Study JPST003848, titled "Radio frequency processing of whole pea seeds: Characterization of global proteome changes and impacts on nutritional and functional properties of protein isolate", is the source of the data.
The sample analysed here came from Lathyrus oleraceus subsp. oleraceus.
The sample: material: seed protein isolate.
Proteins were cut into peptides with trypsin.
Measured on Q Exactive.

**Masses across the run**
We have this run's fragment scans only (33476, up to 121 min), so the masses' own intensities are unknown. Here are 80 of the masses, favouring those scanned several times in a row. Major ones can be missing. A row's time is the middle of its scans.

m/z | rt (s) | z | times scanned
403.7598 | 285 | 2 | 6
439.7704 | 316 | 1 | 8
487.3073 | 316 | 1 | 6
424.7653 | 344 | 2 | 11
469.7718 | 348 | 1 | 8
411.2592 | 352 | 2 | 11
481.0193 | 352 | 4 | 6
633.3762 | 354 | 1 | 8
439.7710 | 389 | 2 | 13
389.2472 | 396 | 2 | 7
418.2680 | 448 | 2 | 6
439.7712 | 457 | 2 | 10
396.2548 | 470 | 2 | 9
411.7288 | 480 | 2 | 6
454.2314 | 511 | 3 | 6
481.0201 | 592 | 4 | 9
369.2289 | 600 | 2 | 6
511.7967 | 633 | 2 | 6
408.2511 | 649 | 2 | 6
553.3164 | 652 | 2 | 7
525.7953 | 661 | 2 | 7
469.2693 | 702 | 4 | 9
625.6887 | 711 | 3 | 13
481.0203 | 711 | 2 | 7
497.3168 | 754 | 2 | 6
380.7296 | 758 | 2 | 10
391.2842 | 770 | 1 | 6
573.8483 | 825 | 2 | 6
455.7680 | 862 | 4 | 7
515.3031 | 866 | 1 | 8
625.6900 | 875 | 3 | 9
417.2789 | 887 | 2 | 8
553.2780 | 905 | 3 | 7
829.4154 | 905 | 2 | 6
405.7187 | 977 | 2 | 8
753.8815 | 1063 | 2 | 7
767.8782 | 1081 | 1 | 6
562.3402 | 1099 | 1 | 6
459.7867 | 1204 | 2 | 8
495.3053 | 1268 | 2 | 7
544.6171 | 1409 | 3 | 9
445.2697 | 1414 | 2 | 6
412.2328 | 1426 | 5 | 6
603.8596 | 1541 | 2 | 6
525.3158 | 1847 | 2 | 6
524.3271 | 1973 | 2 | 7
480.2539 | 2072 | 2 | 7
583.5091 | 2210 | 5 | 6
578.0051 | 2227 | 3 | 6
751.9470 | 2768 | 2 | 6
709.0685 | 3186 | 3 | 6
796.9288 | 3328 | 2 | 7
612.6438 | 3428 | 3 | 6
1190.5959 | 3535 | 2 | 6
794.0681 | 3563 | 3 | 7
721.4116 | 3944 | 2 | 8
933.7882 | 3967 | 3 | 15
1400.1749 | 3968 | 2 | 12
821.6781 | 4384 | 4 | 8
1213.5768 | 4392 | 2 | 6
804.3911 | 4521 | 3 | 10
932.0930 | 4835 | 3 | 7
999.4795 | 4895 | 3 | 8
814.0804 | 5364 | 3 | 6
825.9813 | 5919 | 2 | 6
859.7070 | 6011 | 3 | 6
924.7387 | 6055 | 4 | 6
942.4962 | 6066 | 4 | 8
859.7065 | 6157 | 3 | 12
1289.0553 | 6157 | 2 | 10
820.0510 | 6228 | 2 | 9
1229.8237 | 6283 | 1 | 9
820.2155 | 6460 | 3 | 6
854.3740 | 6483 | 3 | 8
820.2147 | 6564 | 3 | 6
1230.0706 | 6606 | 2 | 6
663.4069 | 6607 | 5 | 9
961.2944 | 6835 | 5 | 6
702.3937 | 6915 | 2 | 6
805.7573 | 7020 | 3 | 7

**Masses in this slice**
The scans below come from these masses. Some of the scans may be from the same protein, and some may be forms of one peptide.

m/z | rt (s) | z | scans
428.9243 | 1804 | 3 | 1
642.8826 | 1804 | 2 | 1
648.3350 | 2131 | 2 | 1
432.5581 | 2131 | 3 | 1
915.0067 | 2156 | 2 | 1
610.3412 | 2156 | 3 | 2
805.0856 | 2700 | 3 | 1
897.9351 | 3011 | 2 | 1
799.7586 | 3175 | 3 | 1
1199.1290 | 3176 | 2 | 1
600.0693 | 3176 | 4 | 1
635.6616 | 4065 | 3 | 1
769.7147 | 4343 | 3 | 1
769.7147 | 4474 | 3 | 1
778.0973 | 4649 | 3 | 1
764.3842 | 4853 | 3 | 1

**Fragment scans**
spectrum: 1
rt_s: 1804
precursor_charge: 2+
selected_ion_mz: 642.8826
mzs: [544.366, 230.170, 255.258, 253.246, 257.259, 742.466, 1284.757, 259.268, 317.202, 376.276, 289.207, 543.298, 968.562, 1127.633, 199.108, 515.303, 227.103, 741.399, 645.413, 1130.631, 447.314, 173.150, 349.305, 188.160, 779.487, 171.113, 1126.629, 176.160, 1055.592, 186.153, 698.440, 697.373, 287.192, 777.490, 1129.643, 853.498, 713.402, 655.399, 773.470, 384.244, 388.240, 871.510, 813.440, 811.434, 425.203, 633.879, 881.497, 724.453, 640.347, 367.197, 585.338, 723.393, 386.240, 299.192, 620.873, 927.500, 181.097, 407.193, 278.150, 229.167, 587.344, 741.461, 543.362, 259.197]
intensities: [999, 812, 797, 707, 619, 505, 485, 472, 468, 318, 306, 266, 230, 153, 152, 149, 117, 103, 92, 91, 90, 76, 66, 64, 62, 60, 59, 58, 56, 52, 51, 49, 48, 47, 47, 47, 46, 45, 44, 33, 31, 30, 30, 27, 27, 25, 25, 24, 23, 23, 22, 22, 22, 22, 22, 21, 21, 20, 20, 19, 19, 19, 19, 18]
Call: [+229.1629]-SPEPTPAK[+229.1629] - 0.99
Peak labels:
544.366,y3
230.170,whole tag
742.466,y5
1284.757,precursor
317.202,b1
376.276,y1
289.207,a1
543.298,b3
968.562,y7
515.303,a3
741.399,b5
645.413,y4
447.314,y2
853.498,y6-18
713.402,a5
871.510,y6
425.203,PEPT internal
633.879,precursor-18^2
724.453,y5-18
640.347,b4
367.197,PTPA internal
723.393,b5-18

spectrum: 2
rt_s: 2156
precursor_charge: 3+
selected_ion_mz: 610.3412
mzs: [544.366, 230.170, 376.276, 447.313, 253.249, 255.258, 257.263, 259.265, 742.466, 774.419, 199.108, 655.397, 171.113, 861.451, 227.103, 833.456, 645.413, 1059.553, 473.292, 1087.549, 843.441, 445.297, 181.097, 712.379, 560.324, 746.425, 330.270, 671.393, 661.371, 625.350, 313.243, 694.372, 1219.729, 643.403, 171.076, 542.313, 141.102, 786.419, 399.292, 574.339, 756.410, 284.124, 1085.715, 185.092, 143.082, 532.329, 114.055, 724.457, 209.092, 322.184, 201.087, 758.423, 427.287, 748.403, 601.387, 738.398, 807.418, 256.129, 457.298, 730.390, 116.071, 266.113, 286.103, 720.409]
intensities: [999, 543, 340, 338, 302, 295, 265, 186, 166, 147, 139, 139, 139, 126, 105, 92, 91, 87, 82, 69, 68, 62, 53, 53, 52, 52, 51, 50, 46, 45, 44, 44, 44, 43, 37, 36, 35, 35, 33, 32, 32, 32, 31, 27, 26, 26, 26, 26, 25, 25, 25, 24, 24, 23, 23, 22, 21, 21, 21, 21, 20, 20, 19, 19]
Relative to scan 1, the neutral mass is about 544.25 Da heavier. The peaks in common include scan 1's y1, y2, y3, y4 and y5. Shifted by that mass: scan 1's b1 to 861.451 (b6 here), b3 to 1087.549 (b8 here).
Call: [+42.0106]-ASTDK[+229.1629]SPEPTPAK[+229.1629] - 0.99
Peak labels:
544.366,y3
230.170,whole tag
376.276,y1
447.313,y2
742.466,y5
774.419,b5
199.108,PT internal
171.113,PT-28 internal
861.451,b6
227.103,PE internal
833.456,a6
645.413,y4
1059.553,a8
473.292,DK[+229.1629] internal
1087.549,b8
843.441,b6-18
445.297,K[+229.1629]S internal
181.097,PT-18 internal
560.324,DK[+229.1629]S internal
746.425,a5
671.393,K[+229.1629]SPE internal
661.371,STDK[+229.1629] internal
542.313,DK[+229.1629]S-18 internal
574.339,TDK[+229.1629] internal
756.410,b5-18
284.124,b3-18
185.092,SP internal
114.055,b1
724.457,y5-18
209.092,PE-18 internal
201.087,b2
427.287,K[+229.1629]S-18 internal

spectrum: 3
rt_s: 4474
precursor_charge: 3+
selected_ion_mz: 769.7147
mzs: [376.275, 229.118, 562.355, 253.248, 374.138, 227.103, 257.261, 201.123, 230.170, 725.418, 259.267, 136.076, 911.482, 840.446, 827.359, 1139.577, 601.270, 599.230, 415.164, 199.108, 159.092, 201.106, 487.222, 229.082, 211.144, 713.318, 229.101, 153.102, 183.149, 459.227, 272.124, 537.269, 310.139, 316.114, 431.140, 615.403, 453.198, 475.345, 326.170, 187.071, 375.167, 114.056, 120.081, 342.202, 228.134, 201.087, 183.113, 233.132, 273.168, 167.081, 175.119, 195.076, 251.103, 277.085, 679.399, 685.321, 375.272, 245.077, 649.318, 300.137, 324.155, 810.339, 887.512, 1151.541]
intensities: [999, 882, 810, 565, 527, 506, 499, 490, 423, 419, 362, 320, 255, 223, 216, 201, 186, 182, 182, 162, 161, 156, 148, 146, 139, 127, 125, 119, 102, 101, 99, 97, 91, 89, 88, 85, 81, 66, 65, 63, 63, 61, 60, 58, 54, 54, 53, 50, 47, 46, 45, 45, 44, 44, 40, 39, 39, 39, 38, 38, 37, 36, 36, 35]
Call: VEIPEPEM[+15.9949]INPMADYWK[+229.1629] - 0.70 or VEIP[+15.9949]EPEMINPMADYWK[+229.1629] - 0.15 or VEIPEP[+15.9949]EMINPMADYWK[+229.1629] - 0.15
The peaks do not settle the modification site.
Peak labels (first sequence):
376.275,y1
229.118,b2
562.355,y2
374.138,PEM[+15.9949] internal
227.103,PE internal
201.123,a2
230.170,whole tag
725.418,y3
136.076,immonium Y
911.482,y5
840.446,y4
1139.577,y7
415.164,PMAD internal
199.108,PE-28 internal
159.092,immonium W
201.106,PM-28 internal
487.222,PEM[+15.9949]I internal
211.144,IP internal
713.318,PEPEM[+15.9949]I internal
229.101,PM internal
183.149,IP-28 internal
453.198,PEPE internal
187.071,AD internal
375.167,M[+15.9949]IN internal
342.202,b3
228.134,IN internal
273.168,y2-17^2
277.085,EM[+15.9949] internal
300.137,PMA internal
324.155,PEP internal

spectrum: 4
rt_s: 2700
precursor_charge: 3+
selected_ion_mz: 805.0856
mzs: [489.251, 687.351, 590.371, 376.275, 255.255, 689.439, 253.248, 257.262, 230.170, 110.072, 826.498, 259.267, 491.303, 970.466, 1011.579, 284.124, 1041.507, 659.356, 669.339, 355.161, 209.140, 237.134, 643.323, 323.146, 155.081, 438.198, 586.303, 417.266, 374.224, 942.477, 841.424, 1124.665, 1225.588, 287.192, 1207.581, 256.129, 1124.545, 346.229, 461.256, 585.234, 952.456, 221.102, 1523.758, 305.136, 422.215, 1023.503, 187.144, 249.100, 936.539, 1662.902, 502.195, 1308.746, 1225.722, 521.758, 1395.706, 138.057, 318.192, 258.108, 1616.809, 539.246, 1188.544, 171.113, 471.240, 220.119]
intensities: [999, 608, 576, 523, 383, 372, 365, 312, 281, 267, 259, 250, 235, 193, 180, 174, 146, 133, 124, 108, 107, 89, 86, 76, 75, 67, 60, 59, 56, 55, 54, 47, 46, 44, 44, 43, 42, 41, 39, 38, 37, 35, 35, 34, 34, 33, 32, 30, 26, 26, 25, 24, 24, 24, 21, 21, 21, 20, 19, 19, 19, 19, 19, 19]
Call: [+229.1629]-GSDPTPGEAM[+15.9949]TIGQHVVDK[+229.1629] - 0.99
Peak labels:
489.251,b3
687.351,b5
590.371,y3
376.275,y1
689.439,y4
230.170,whole tag
110.072,immonium H
826.498,y5
491.303,y2
970.466,b8
1011.579,y7
284.124,PGE internal
1041.507,b9
659.356,a5
669.339,b5-18
355.161,PGEA internal
209.140,HV-28 internal
237.134,HV internal
323.146,GQH internal
155.081,PG internal
586.303,b4
374.224,b2
942.477,a8
841.424,b7
1124.665,y8
1225.588,b11-64
287.192,b1
256.129,TPG internal
1124.545,b10-64
346.229,a2
461.256,a3
952.456,b8-18
1523.758,b14-64
422.215,GQHV internal
1023.503,b9-18
936.539,y6-18
1662.902,y14-64
502.195,PGEAM[+15.9949] internal
1308.746,y10-64
258.108,GEA internal
1188.544,b10
171.113,IG internal
471.240,b3-18

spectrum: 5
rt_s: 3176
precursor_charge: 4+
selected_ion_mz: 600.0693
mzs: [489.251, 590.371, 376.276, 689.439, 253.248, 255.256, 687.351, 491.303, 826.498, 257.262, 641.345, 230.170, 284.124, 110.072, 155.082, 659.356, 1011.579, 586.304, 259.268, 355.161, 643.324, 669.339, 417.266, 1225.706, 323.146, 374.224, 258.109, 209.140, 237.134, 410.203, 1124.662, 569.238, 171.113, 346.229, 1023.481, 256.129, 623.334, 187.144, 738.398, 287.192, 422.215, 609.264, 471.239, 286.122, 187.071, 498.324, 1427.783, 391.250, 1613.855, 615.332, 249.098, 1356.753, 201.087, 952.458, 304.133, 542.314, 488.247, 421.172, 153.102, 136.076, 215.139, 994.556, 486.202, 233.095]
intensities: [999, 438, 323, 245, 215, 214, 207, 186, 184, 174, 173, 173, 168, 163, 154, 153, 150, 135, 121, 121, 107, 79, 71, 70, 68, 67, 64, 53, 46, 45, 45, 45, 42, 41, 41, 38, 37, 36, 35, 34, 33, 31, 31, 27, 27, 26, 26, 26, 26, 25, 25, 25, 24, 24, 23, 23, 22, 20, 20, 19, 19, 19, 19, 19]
Compared with scan 4, the neutral mass is about 15.99 Da lighter. The peaks in common include scan 4's b5, y1, y2, y3, y4, y5, y7 and y8.
Call: [+229.1629]-GSDPTPGEAMTIGQHVVDK[+229.1629] - 0.99
Peak labels:
489.251,b3
590.371,y3
376.276,y1
689.439,y4
687.351,b5
491.303,y2
826.498,y5
230.170,whole tag
284.124,PGE internal
110.072,immonium H
155.082,PG internal
659.356,a5
1011.579,y7
586.304,b4
355.161,PGEA internal
669.339,b5-18
1225.706,y9
323.146,GQH internal
374.224,b2
258.109,GEA internal
209.140,HV-28 internal
237.134,HV internal
1124.662,y8
171.113,IG internal
346.229,a2
256.129,TPG internal
187.144,TI-28 internal
287.192,b1
422.215,GQHV internal
471.239,b3-18
286.122,AMT-18 internal
187.071,GE internal
1427.783,y11
1613.855,y13
1356.753,y10
201.087,EA internal
952.458,b8-18
304.133,AMT internal
215.139,TI internal
994.556,y7-17
486.202,PGEAM internal
233.095,MT internal

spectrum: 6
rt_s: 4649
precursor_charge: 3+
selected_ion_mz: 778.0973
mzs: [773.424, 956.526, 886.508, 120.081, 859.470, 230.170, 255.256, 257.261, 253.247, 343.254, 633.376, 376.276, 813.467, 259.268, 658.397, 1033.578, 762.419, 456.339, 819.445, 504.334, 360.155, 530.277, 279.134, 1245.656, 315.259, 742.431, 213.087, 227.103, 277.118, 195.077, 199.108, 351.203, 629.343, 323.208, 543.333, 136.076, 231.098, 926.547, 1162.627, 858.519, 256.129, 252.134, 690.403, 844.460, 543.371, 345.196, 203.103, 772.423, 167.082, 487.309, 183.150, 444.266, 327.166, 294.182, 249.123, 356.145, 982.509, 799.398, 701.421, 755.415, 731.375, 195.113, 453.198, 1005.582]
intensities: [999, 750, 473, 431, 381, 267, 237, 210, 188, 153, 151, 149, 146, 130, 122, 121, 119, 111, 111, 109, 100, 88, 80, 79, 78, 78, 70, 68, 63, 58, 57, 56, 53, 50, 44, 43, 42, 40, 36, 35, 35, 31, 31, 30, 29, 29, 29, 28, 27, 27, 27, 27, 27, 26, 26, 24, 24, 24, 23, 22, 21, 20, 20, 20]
Call: [+229.1629]-IISDDIFETLPPEEQK[+229.1629] - 0.99
Peak labels:
773.424,b5
956.526,y6
886.508,b6
120.081,immonium F
859.470,y5
230.170,whole tag
343.254,b1
633.376,y3
376.276,y1
658.397,b4
1033.578,b7
762.419,y4
456.339,b2
504.334,y2
1245.656,b9-18
315.259,a1
213.087,ET-18 internal
227.103,PE internal
277.118,FE internal
199.108,PE-28 internal
231.098,ET internal
1162.627,b8
858.519,a6
543.371,b3
203.103,ET-28 internal
772.423,precursor-17^3
487.309,y2-17
249.123,FE-28 internal
356.145,PEE internal
755.415,b5-18
195.113,PP internal
453.198,PPEE internal
1005.582,a7

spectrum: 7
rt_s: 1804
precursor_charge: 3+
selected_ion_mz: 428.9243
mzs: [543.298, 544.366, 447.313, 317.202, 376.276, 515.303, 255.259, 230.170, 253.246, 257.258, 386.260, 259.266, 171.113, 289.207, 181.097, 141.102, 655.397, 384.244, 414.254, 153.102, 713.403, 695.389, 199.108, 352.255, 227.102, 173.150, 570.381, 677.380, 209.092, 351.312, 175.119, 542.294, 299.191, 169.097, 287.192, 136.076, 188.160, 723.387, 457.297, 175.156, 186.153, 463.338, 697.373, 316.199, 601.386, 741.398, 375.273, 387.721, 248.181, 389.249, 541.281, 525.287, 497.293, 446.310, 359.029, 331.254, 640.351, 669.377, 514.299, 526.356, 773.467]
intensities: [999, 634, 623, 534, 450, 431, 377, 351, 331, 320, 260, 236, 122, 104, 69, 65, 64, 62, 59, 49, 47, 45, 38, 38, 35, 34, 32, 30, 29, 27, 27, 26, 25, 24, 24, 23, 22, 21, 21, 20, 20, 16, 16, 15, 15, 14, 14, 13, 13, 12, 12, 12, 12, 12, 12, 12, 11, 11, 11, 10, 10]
The same neutral mass as scan 1, in a different charge state and at about the same time. The peaks in common include scan 1's b1, b3, b4, b5, y1, y2 and y3.
Call: [+229.1629]-SPEPTPAK[+229.1629] - 0.99
Peak labels:
543.298,b3
544.366,y3
447.313,y2
317.202,b1
376.276,y1
515.303,a3
230.170,whole tag
386.260,a2
171.113,PT-28 internal
289.207,a1
181.097,PT-18 internal
141.102,PA-28 internal
414.254,b2
713.403,a5
199.108,PT internal
227.102,PE internal
209.092,PE-18 internal
169.097,PA internal
723.387,b5-18
741.398,b5
525.287,b3-18
640.351,b4
526.356,y3-18

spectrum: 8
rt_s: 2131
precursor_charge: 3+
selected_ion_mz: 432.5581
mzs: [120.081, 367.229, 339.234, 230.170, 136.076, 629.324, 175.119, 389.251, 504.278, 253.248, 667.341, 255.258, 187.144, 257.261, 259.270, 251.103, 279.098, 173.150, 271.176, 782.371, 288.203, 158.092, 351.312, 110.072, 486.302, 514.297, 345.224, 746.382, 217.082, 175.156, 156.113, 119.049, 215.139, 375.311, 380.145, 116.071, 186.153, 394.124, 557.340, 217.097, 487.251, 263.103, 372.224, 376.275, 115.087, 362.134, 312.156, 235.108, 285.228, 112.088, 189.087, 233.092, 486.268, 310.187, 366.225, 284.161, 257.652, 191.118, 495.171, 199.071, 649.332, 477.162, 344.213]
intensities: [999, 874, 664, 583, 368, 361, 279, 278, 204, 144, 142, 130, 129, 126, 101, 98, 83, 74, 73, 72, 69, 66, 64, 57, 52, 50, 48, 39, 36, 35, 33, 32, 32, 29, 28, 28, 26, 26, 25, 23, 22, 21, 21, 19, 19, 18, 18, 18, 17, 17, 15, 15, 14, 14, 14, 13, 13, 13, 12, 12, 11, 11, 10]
Call: [+229.1629]-HFDYDTIR - 0.99
Peak labels:
120.081,immonium F
367.229,b1
339.234,a1
230.170,whole tag
136.076,immonium Y
629.324,b3
175.119,y1
389.251,y3
504.278,y4
667.341,y5
187.144,TI-28 internal
251.103,DY-28 internal
279.098,DY internal
271.176,y2-17
782.371,y6
288.203,y2
158.092,y1-17
110.072,immonium H
486.302,a2
514.297,b2
217.082,DT internal
215.139,TI internal
380.145,YDT internal
394.124,DYD internal
487.251,y4-17
263.103,FD internal
372.224,y3-17
362.134,YDT-18 internal
235.108,FD-28 internal
112.088,immonium R-17
189.087,DT-28 internal
486.268,y4-18
257.652,b2^2
495.171,DYDT internal
199.071,DT-18 internal
649.332,y5-18

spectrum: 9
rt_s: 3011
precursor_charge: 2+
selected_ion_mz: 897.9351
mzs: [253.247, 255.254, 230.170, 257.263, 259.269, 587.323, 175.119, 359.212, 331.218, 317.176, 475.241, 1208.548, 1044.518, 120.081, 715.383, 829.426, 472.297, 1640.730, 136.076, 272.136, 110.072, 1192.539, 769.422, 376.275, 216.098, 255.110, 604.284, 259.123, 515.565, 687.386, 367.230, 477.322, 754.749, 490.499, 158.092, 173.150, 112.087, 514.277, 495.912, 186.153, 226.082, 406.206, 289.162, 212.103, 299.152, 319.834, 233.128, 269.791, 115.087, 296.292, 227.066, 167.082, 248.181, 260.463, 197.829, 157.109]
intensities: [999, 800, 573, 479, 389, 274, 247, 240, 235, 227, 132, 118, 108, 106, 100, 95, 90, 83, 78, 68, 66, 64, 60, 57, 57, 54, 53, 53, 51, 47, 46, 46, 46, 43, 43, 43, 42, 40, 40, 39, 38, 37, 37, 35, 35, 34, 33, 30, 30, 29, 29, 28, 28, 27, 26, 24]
Call: [+229.1629]-ELDQNTNFEWNR - 0.99
Peak labels:
230.170,whole tag
587.323,b3
175.119,y1
359.212,b1
331.218,a1
475.241,y3
1208.548,y9
1044.518,b7
120.081,immonium F
715.383,b4
829.426,b5
472.297,b2
272.136,y2-17
604.284,y4
687.386,a4
158.092,y1-17
112.087,immonium R-17
289.162,y2
157.109,y1-18

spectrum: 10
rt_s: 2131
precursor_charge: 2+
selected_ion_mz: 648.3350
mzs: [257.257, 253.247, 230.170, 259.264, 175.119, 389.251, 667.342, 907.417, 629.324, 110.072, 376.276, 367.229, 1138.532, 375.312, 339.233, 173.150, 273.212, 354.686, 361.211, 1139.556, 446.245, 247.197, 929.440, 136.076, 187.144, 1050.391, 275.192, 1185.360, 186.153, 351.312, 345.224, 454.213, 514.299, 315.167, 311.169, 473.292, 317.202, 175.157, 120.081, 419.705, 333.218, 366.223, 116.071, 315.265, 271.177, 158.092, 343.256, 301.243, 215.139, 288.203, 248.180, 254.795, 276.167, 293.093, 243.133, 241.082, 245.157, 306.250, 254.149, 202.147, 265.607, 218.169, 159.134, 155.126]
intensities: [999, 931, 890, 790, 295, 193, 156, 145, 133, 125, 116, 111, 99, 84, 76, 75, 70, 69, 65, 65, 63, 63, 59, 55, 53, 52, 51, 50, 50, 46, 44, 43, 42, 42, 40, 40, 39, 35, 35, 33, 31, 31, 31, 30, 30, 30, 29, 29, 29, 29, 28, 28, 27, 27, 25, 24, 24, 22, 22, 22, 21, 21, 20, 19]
The same neutral mass as scan 8, at another charge and at about the same time. The peaks in common include that scan's b1, b2, b3, y1, y2, y3 and y5.
Call: [+229.1629]-HFDYDTIR - 0.99
Peak labels:
230.170,whole tag
175.119,y1
389.251,y3
667.342,y5
907.417,b5
629.324,b3
110.072,immonium H
367.229,b1
339.233,a1
929.440,y7
136.076,immonium Y
454.213,b5^2
514.299,b2
120.081,immonium F
271.177,y2-17
158.092,y1-17
288.203,y2

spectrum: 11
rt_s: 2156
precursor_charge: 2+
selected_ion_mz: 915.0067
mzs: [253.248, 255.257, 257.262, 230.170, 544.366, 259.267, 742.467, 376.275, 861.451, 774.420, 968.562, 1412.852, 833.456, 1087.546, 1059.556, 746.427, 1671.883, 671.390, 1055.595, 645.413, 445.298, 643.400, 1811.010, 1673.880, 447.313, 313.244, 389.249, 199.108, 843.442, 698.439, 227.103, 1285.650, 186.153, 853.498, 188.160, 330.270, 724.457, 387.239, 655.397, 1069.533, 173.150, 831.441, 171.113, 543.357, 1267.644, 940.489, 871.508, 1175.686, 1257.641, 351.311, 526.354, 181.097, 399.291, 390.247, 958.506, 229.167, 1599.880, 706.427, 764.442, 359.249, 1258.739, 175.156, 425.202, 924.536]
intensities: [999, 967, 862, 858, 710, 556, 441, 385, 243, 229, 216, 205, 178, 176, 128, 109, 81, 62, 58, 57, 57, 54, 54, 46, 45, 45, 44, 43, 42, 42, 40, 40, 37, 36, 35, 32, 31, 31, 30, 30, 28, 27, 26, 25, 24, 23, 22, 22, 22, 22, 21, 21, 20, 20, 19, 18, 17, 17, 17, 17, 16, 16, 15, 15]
The same neutral mass as scan 2, in a different charge state and at about the same time. The peaks in common include scan 2's b5, b6, b8, y1, y2, y3, y4 and y5.
Call: [+42.0106]-ASTDK[+229.1629]SPEPTPAK[+229.1629] - 0.99
Peak labels:
230.170,whole tag
544.366,y3
742.467,y5
376.275,y1
861.451,b6
774.420,b5
968.562,y7
1412.852,y9
833.456,a6
1087.546,b8
1059.556,a8
746.427,a5
671.390,K[+229.1629]SPE internal
1055.595,y8
645.413,y4
447.313,y2
843.442,b6-18
1285.650,b10
853.498,y6-18
724.457,y5-18
1069.533,b8-18
1267.644,b10-18
940.489,b7-18
871.508,y6
526.354,y3-18
958.506,b7
764.442,y10^2
359.249,y1-17
425.202,PEPT internal

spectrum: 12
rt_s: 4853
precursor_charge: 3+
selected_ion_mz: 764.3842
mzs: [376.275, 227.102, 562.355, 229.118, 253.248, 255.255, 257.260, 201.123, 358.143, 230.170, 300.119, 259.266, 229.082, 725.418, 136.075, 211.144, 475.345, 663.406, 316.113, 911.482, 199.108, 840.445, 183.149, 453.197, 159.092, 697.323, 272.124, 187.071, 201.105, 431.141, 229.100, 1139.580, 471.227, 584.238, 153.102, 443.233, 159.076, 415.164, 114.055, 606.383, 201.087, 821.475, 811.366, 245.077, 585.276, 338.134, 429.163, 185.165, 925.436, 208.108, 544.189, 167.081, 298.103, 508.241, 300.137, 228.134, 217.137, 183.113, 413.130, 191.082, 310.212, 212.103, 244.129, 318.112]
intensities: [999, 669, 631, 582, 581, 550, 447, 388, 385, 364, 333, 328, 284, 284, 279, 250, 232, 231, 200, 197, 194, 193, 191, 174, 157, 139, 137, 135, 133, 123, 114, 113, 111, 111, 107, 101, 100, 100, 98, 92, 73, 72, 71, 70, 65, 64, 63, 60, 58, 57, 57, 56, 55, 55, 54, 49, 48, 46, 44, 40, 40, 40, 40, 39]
Call: VEIPEPEMINPMADYWK[+229.1629] - 0.99
Peak labels:
376.275,y1
562.355,y2
229.118,b2
201.123,a2
358.143,PEM internal
230.170,whole tag
725.418,y3
136.075,immonium Y
911.482,y5
840.445,y4
453.197,PEPE internal
159.092,immonium W
697.323,PEPEMI internal
1139.580,y7
471.227,PEMI internal
584.238,PEPEM internal
415.164,PMAD internal
925.436,b8
300.137,PMA internal
318.112,MAD internal

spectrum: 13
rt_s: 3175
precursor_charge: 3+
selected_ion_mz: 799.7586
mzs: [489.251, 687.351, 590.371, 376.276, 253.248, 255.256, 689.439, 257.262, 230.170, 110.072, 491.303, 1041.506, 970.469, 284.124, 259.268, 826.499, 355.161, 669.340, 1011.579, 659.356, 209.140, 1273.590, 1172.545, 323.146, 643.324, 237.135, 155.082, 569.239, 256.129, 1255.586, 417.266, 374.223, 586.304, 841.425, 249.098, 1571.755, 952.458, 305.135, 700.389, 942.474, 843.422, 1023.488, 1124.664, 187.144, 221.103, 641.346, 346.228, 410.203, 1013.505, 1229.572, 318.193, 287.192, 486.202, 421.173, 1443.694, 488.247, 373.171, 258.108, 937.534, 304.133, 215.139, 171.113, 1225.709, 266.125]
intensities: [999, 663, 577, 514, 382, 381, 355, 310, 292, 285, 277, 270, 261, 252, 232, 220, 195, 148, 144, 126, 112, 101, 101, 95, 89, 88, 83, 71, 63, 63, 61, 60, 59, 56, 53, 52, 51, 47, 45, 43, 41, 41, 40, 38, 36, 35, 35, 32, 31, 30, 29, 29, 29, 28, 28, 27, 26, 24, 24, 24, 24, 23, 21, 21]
The same neutral mass as scan 5, in a different charge state and at about the same time. Shared peaks include that scan's y1, y2, y3, y4, y5, y7, y8 and y9.
Call: [+229.1629]-GSDPTPGEAMTIGQHVVDK[+229.1629] - 0.99
Peak labels:
489.251,b3
687.351,b5
590.371,y3
376.276,y1
689.439,y4
230.170,whole tag
110.072,immonium H
491.303,y2
1041.506,b9
970.469,b8
284.124,PGE internal
826.499,y5
355.161,PGEA internal
669.340,b5-18
1011.579,y7
659.356,a5
209.140,HV-28 internal
1273.590,b11
1172.545,b10
323.146,GQH internal
237.135,HV internal
155.082,PG internal
256.129,TPG internal
1255.586,b11-18
374.223,b2
586.304,b4
841.425,b7
1571.755,b14
952.458,b8-18
942.474,a8
1023.488,b9-18
1124.664,y8
187.144,TI-28 internal
346.228,a2
1013.505,a9
287.192,b1
486.202,PGEAM internal
1443.694,b13
258.108,GEA internal
937.534,y6-17
304.133,AMT internal
215.139,TI internal
171.113,IG internal
1225.709,y9
266.125,QH internal

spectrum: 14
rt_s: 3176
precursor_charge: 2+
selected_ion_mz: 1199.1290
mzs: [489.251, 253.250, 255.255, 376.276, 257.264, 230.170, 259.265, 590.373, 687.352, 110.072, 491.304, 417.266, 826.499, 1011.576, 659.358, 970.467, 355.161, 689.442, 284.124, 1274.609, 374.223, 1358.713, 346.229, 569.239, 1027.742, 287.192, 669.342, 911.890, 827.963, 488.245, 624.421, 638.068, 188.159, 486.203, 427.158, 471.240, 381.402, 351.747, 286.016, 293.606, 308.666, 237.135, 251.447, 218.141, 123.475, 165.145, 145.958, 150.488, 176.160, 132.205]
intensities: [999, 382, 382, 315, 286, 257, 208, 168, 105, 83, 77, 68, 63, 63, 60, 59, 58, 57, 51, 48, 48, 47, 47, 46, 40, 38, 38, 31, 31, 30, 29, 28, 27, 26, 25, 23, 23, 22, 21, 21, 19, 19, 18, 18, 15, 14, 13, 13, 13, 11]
Same neutral mass as scan 5, in a different charge state and at about the same time. Recurring here: that scan's b3, b5, y1, y2, y3, y4, y5 and y7.
Call: [+229.1629]-GSDPTPGEAMTIGQHVVDK[+229.1629] - 0.99
Peak labels:
489.251,b3
376.276,y1
230.170,whole tag
590.373,y3
687.352,b5
110.072,immonium H
491.304,y2
826.499,y5
1011.576,y7
659.358,a5
970.467,b8
355.161,PGEA internal
689.442,y4
284.124,PGE internal
374.223,b2
346.229,a2
287.192,b1
669.342,b5-18
486.203,PGEAM internal
471.240,b3-18
237.135,HV internal

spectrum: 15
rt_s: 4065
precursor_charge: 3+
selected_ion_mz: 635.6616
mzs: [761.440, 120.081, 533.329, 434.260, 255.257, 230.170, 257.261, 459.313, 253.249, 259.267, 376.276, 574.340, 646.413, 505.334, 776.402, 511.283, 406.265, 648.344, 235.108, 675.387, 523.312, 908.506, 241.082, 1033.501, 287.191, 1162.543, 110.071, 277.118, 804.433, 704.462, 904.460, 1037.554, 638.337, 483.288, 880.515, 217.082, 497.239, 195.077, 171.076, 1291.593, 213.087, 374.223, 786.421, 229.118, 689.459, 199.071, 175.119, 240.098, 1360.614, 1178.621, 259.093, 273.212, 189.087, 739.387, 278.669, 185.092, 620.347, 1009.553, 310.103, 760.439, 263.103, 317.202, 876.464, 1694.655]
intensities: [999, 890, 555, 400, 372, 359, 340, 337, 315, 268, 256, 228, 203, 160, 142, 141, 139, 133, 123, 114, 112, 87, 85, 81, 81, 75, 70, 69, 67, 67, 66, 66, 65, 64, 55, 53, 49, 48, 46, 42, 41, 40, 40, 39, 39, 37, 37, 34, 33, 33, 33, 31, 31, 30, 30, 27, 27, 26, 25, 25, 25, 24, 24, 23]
Call: [+229.1629]-GFVIDFEETDM[+15.9949]K[+229.1629] - 0.99
Peak labels:
761.440,b5
120.081,immonium F
533.329,b3
434.260,b2
230.170,whole tag
459.313,y2-64
376.276,y1
574.340,y3-64
646.413,b4
505.334,a3
406.265,a2
235.108,DF-28 internal
675.387,y4-64
523.312,y2
908.506,b6
241.082,EE-18 internal
287.191,b1
277.118,FE internal
804.433,y5-64
1037.554,b7
638.337,y3
880.515,a6
217.082,TD internal
229.118,ID internal
199.071,TD-18 internal
259.093,EE internal
189.087,TD-28 internal
739.387,y4
1009.553,a7
263.103,DF internal

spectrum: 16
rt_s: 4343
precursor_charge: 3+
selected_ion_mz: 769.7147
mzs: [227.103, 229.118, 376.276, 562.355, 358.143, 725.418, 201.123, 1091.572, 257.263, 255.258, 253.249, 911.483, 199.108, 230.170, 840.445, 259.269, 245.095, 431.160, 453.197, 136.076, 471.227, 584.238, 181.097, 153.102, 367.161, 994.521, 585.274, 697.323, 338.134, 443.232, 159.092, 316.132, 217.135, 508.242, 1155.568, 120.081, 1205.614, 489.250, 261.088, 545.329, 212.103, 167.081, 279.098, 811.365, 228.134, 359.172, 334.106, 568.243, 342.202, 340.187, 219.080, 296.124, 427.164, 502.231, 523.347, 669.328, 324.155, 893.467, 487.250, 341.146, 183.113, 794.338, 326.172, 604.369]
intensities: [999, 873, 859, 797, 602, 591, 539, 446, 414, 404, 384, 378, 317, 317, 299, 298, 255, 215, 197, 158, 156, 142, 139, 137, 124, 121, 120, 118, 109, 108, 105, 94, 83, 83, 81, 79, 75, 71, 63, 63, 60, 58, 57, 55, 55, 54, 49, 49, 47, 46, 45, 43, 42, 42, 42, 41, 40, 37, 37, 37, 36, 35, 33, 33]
Compared with scan 12, the neutral mass is about 15.99 Da heavier. Recurring here: that scan's b2, y1, y2, y3, y4 and y5. Shifted by that mass: scan 12's y7 to 1155.568.
Call: VEIPEPEMINPM[+15.9949]ADYWK[+229.1629] - 0.70 or VEIPEPEMINP[+15.9949]MADYWK[+229.1629] - 0.20 or VEIPEPEM[+15.9949]INPMADYWK[+229.1629] - 0.05
The peaks do not settle the modification site.
Peak labels (first sequence):
229.118,b2
376.276,y1
562.355,y2
358.143,PEM internal
725.418,y3
201.123,a2
1091.572,y7-64
911.483,y5
230.170,whole tag
840.445,y4
431.160,PM[+15.9949]AD internal
453.197,PEPE internal
136.076,immonium Y
471.227,PEMI internal
584.238,PEPEM internal
994.521,y6-64
585.274,PEMIN internal
697.323,PEPEMI internal
159.092,immonium W
316.132,PM[+15.9949]A internal
1155.568,y7
1205.614,y8-64
545.329,y2-17
359.172,MIN internal
334.106,M[+15.9949]AD internal
342.202,b3
340.187,EIP internal
324.155,PEP internal
893.467,y5-18

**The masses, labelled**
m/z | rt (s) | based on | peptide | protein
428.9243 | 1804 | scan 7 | [+229.1629]-SPEPTPAK[+229.1629] | Oil body-associated protein 2A (A0A9D5BQ22)
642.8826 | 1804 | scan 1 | [+229.1629]-SPEPTPAK[+229.1629] | Oil body-associated protein 2A (A0A9D5BQ22)
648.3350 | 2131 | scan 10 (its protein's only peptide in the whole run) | [+229.1629]-HFDYDTIR | Thioredoxin-like fold domain-containing protein (A0A9D4VMF1) (rests on one peptide)
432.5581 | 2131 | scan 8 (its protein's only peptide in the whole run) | [+229.1629]-HFDYDTIR | Thioredoxin-like fold domain-containing protein (A0A9D4VMF1) (rests on one peptide)
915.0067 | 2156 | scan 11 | [+42.0106]-ASTDK[+229.1629]SPEPTPAK[+229.1629] | Oil body-associated protein 2A (A0A9D5BQ22)
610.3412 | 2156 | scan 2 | [+42.0106]-ASTDK[+229.1629]SPEPTPAK[+229.1629] | Oil body-associated protein 2A (A0A9D5BQ22)
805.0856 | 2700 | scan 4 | [+229.1629]-GSDPTPGEAM[+15.9949]TIGQHVVDK[+229.1629] | Oil body-associated protein 2A (A0A9D5BQ22)
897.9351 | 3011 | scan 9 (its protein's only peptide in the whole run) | [+229.1629]-ELDQNTNFEWNR | Ubiquitin carboxyl-terminal hydrolase (A0A9D5AN76) (rests on one peptide)
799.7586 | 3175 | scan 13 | [+229.1629]-GSDPTPGEAMTIGQHVVDK[+229.1629] | Oil body-associated protein 2A (A0A9D5BQ22)
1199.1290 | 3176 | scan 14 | [+229.1629]-GSDPTPGEAMTIGQHVVDK[+229.1629] | Oil body-associated protein 2A (A0A9D5BQ22)
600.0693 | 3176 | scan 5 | [+229.1629]-GSDPTPGEAMTIGQHVVDK[+229.1629] | Oil body-associated protein 2A (A0A9D5BQ22)
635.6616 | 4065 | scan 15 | [+229.1629]-GFVIDFEETDM[+15.9949]K[+229.1629] | Oil body-associated protein 2A (A0A9D5BQ22)
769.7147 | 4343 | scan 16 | VEIPEPEMINPM[+15.9949]ADYWK[+229.1629] (site uncertain) | Oil body-associated protein 2A (A0A9D5BQ22)
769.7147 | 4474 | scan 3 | VEIPEPEM[+15.9949]INPMADYWK[+229.1629] (site uncertain) | Oil body-associated protein 2A (A0A9D5BQ22)
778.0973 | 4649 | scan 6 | [+229.1629]-IISDDIFETLPPEEQK[+229.1629] | Oil body-associated protein 2A (A0A9D5BQ22)
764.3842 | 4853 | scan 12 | VEIPEPEMINPMADYWK[+229.1629] | Oil body-associated protein 2A (A0A9D5BQ22)

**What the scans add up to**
- Scans 1, 2, 3, 4, 5, 6, 7, 11, 12, 13, 14, 15 and 16: 6 peptides of Oil body-associated protein 2A (KIW84_015179, A0A9D5BQ22). These scans cover residues 2-33, 100-115, 208-224 and 229-240 of its 246 residues.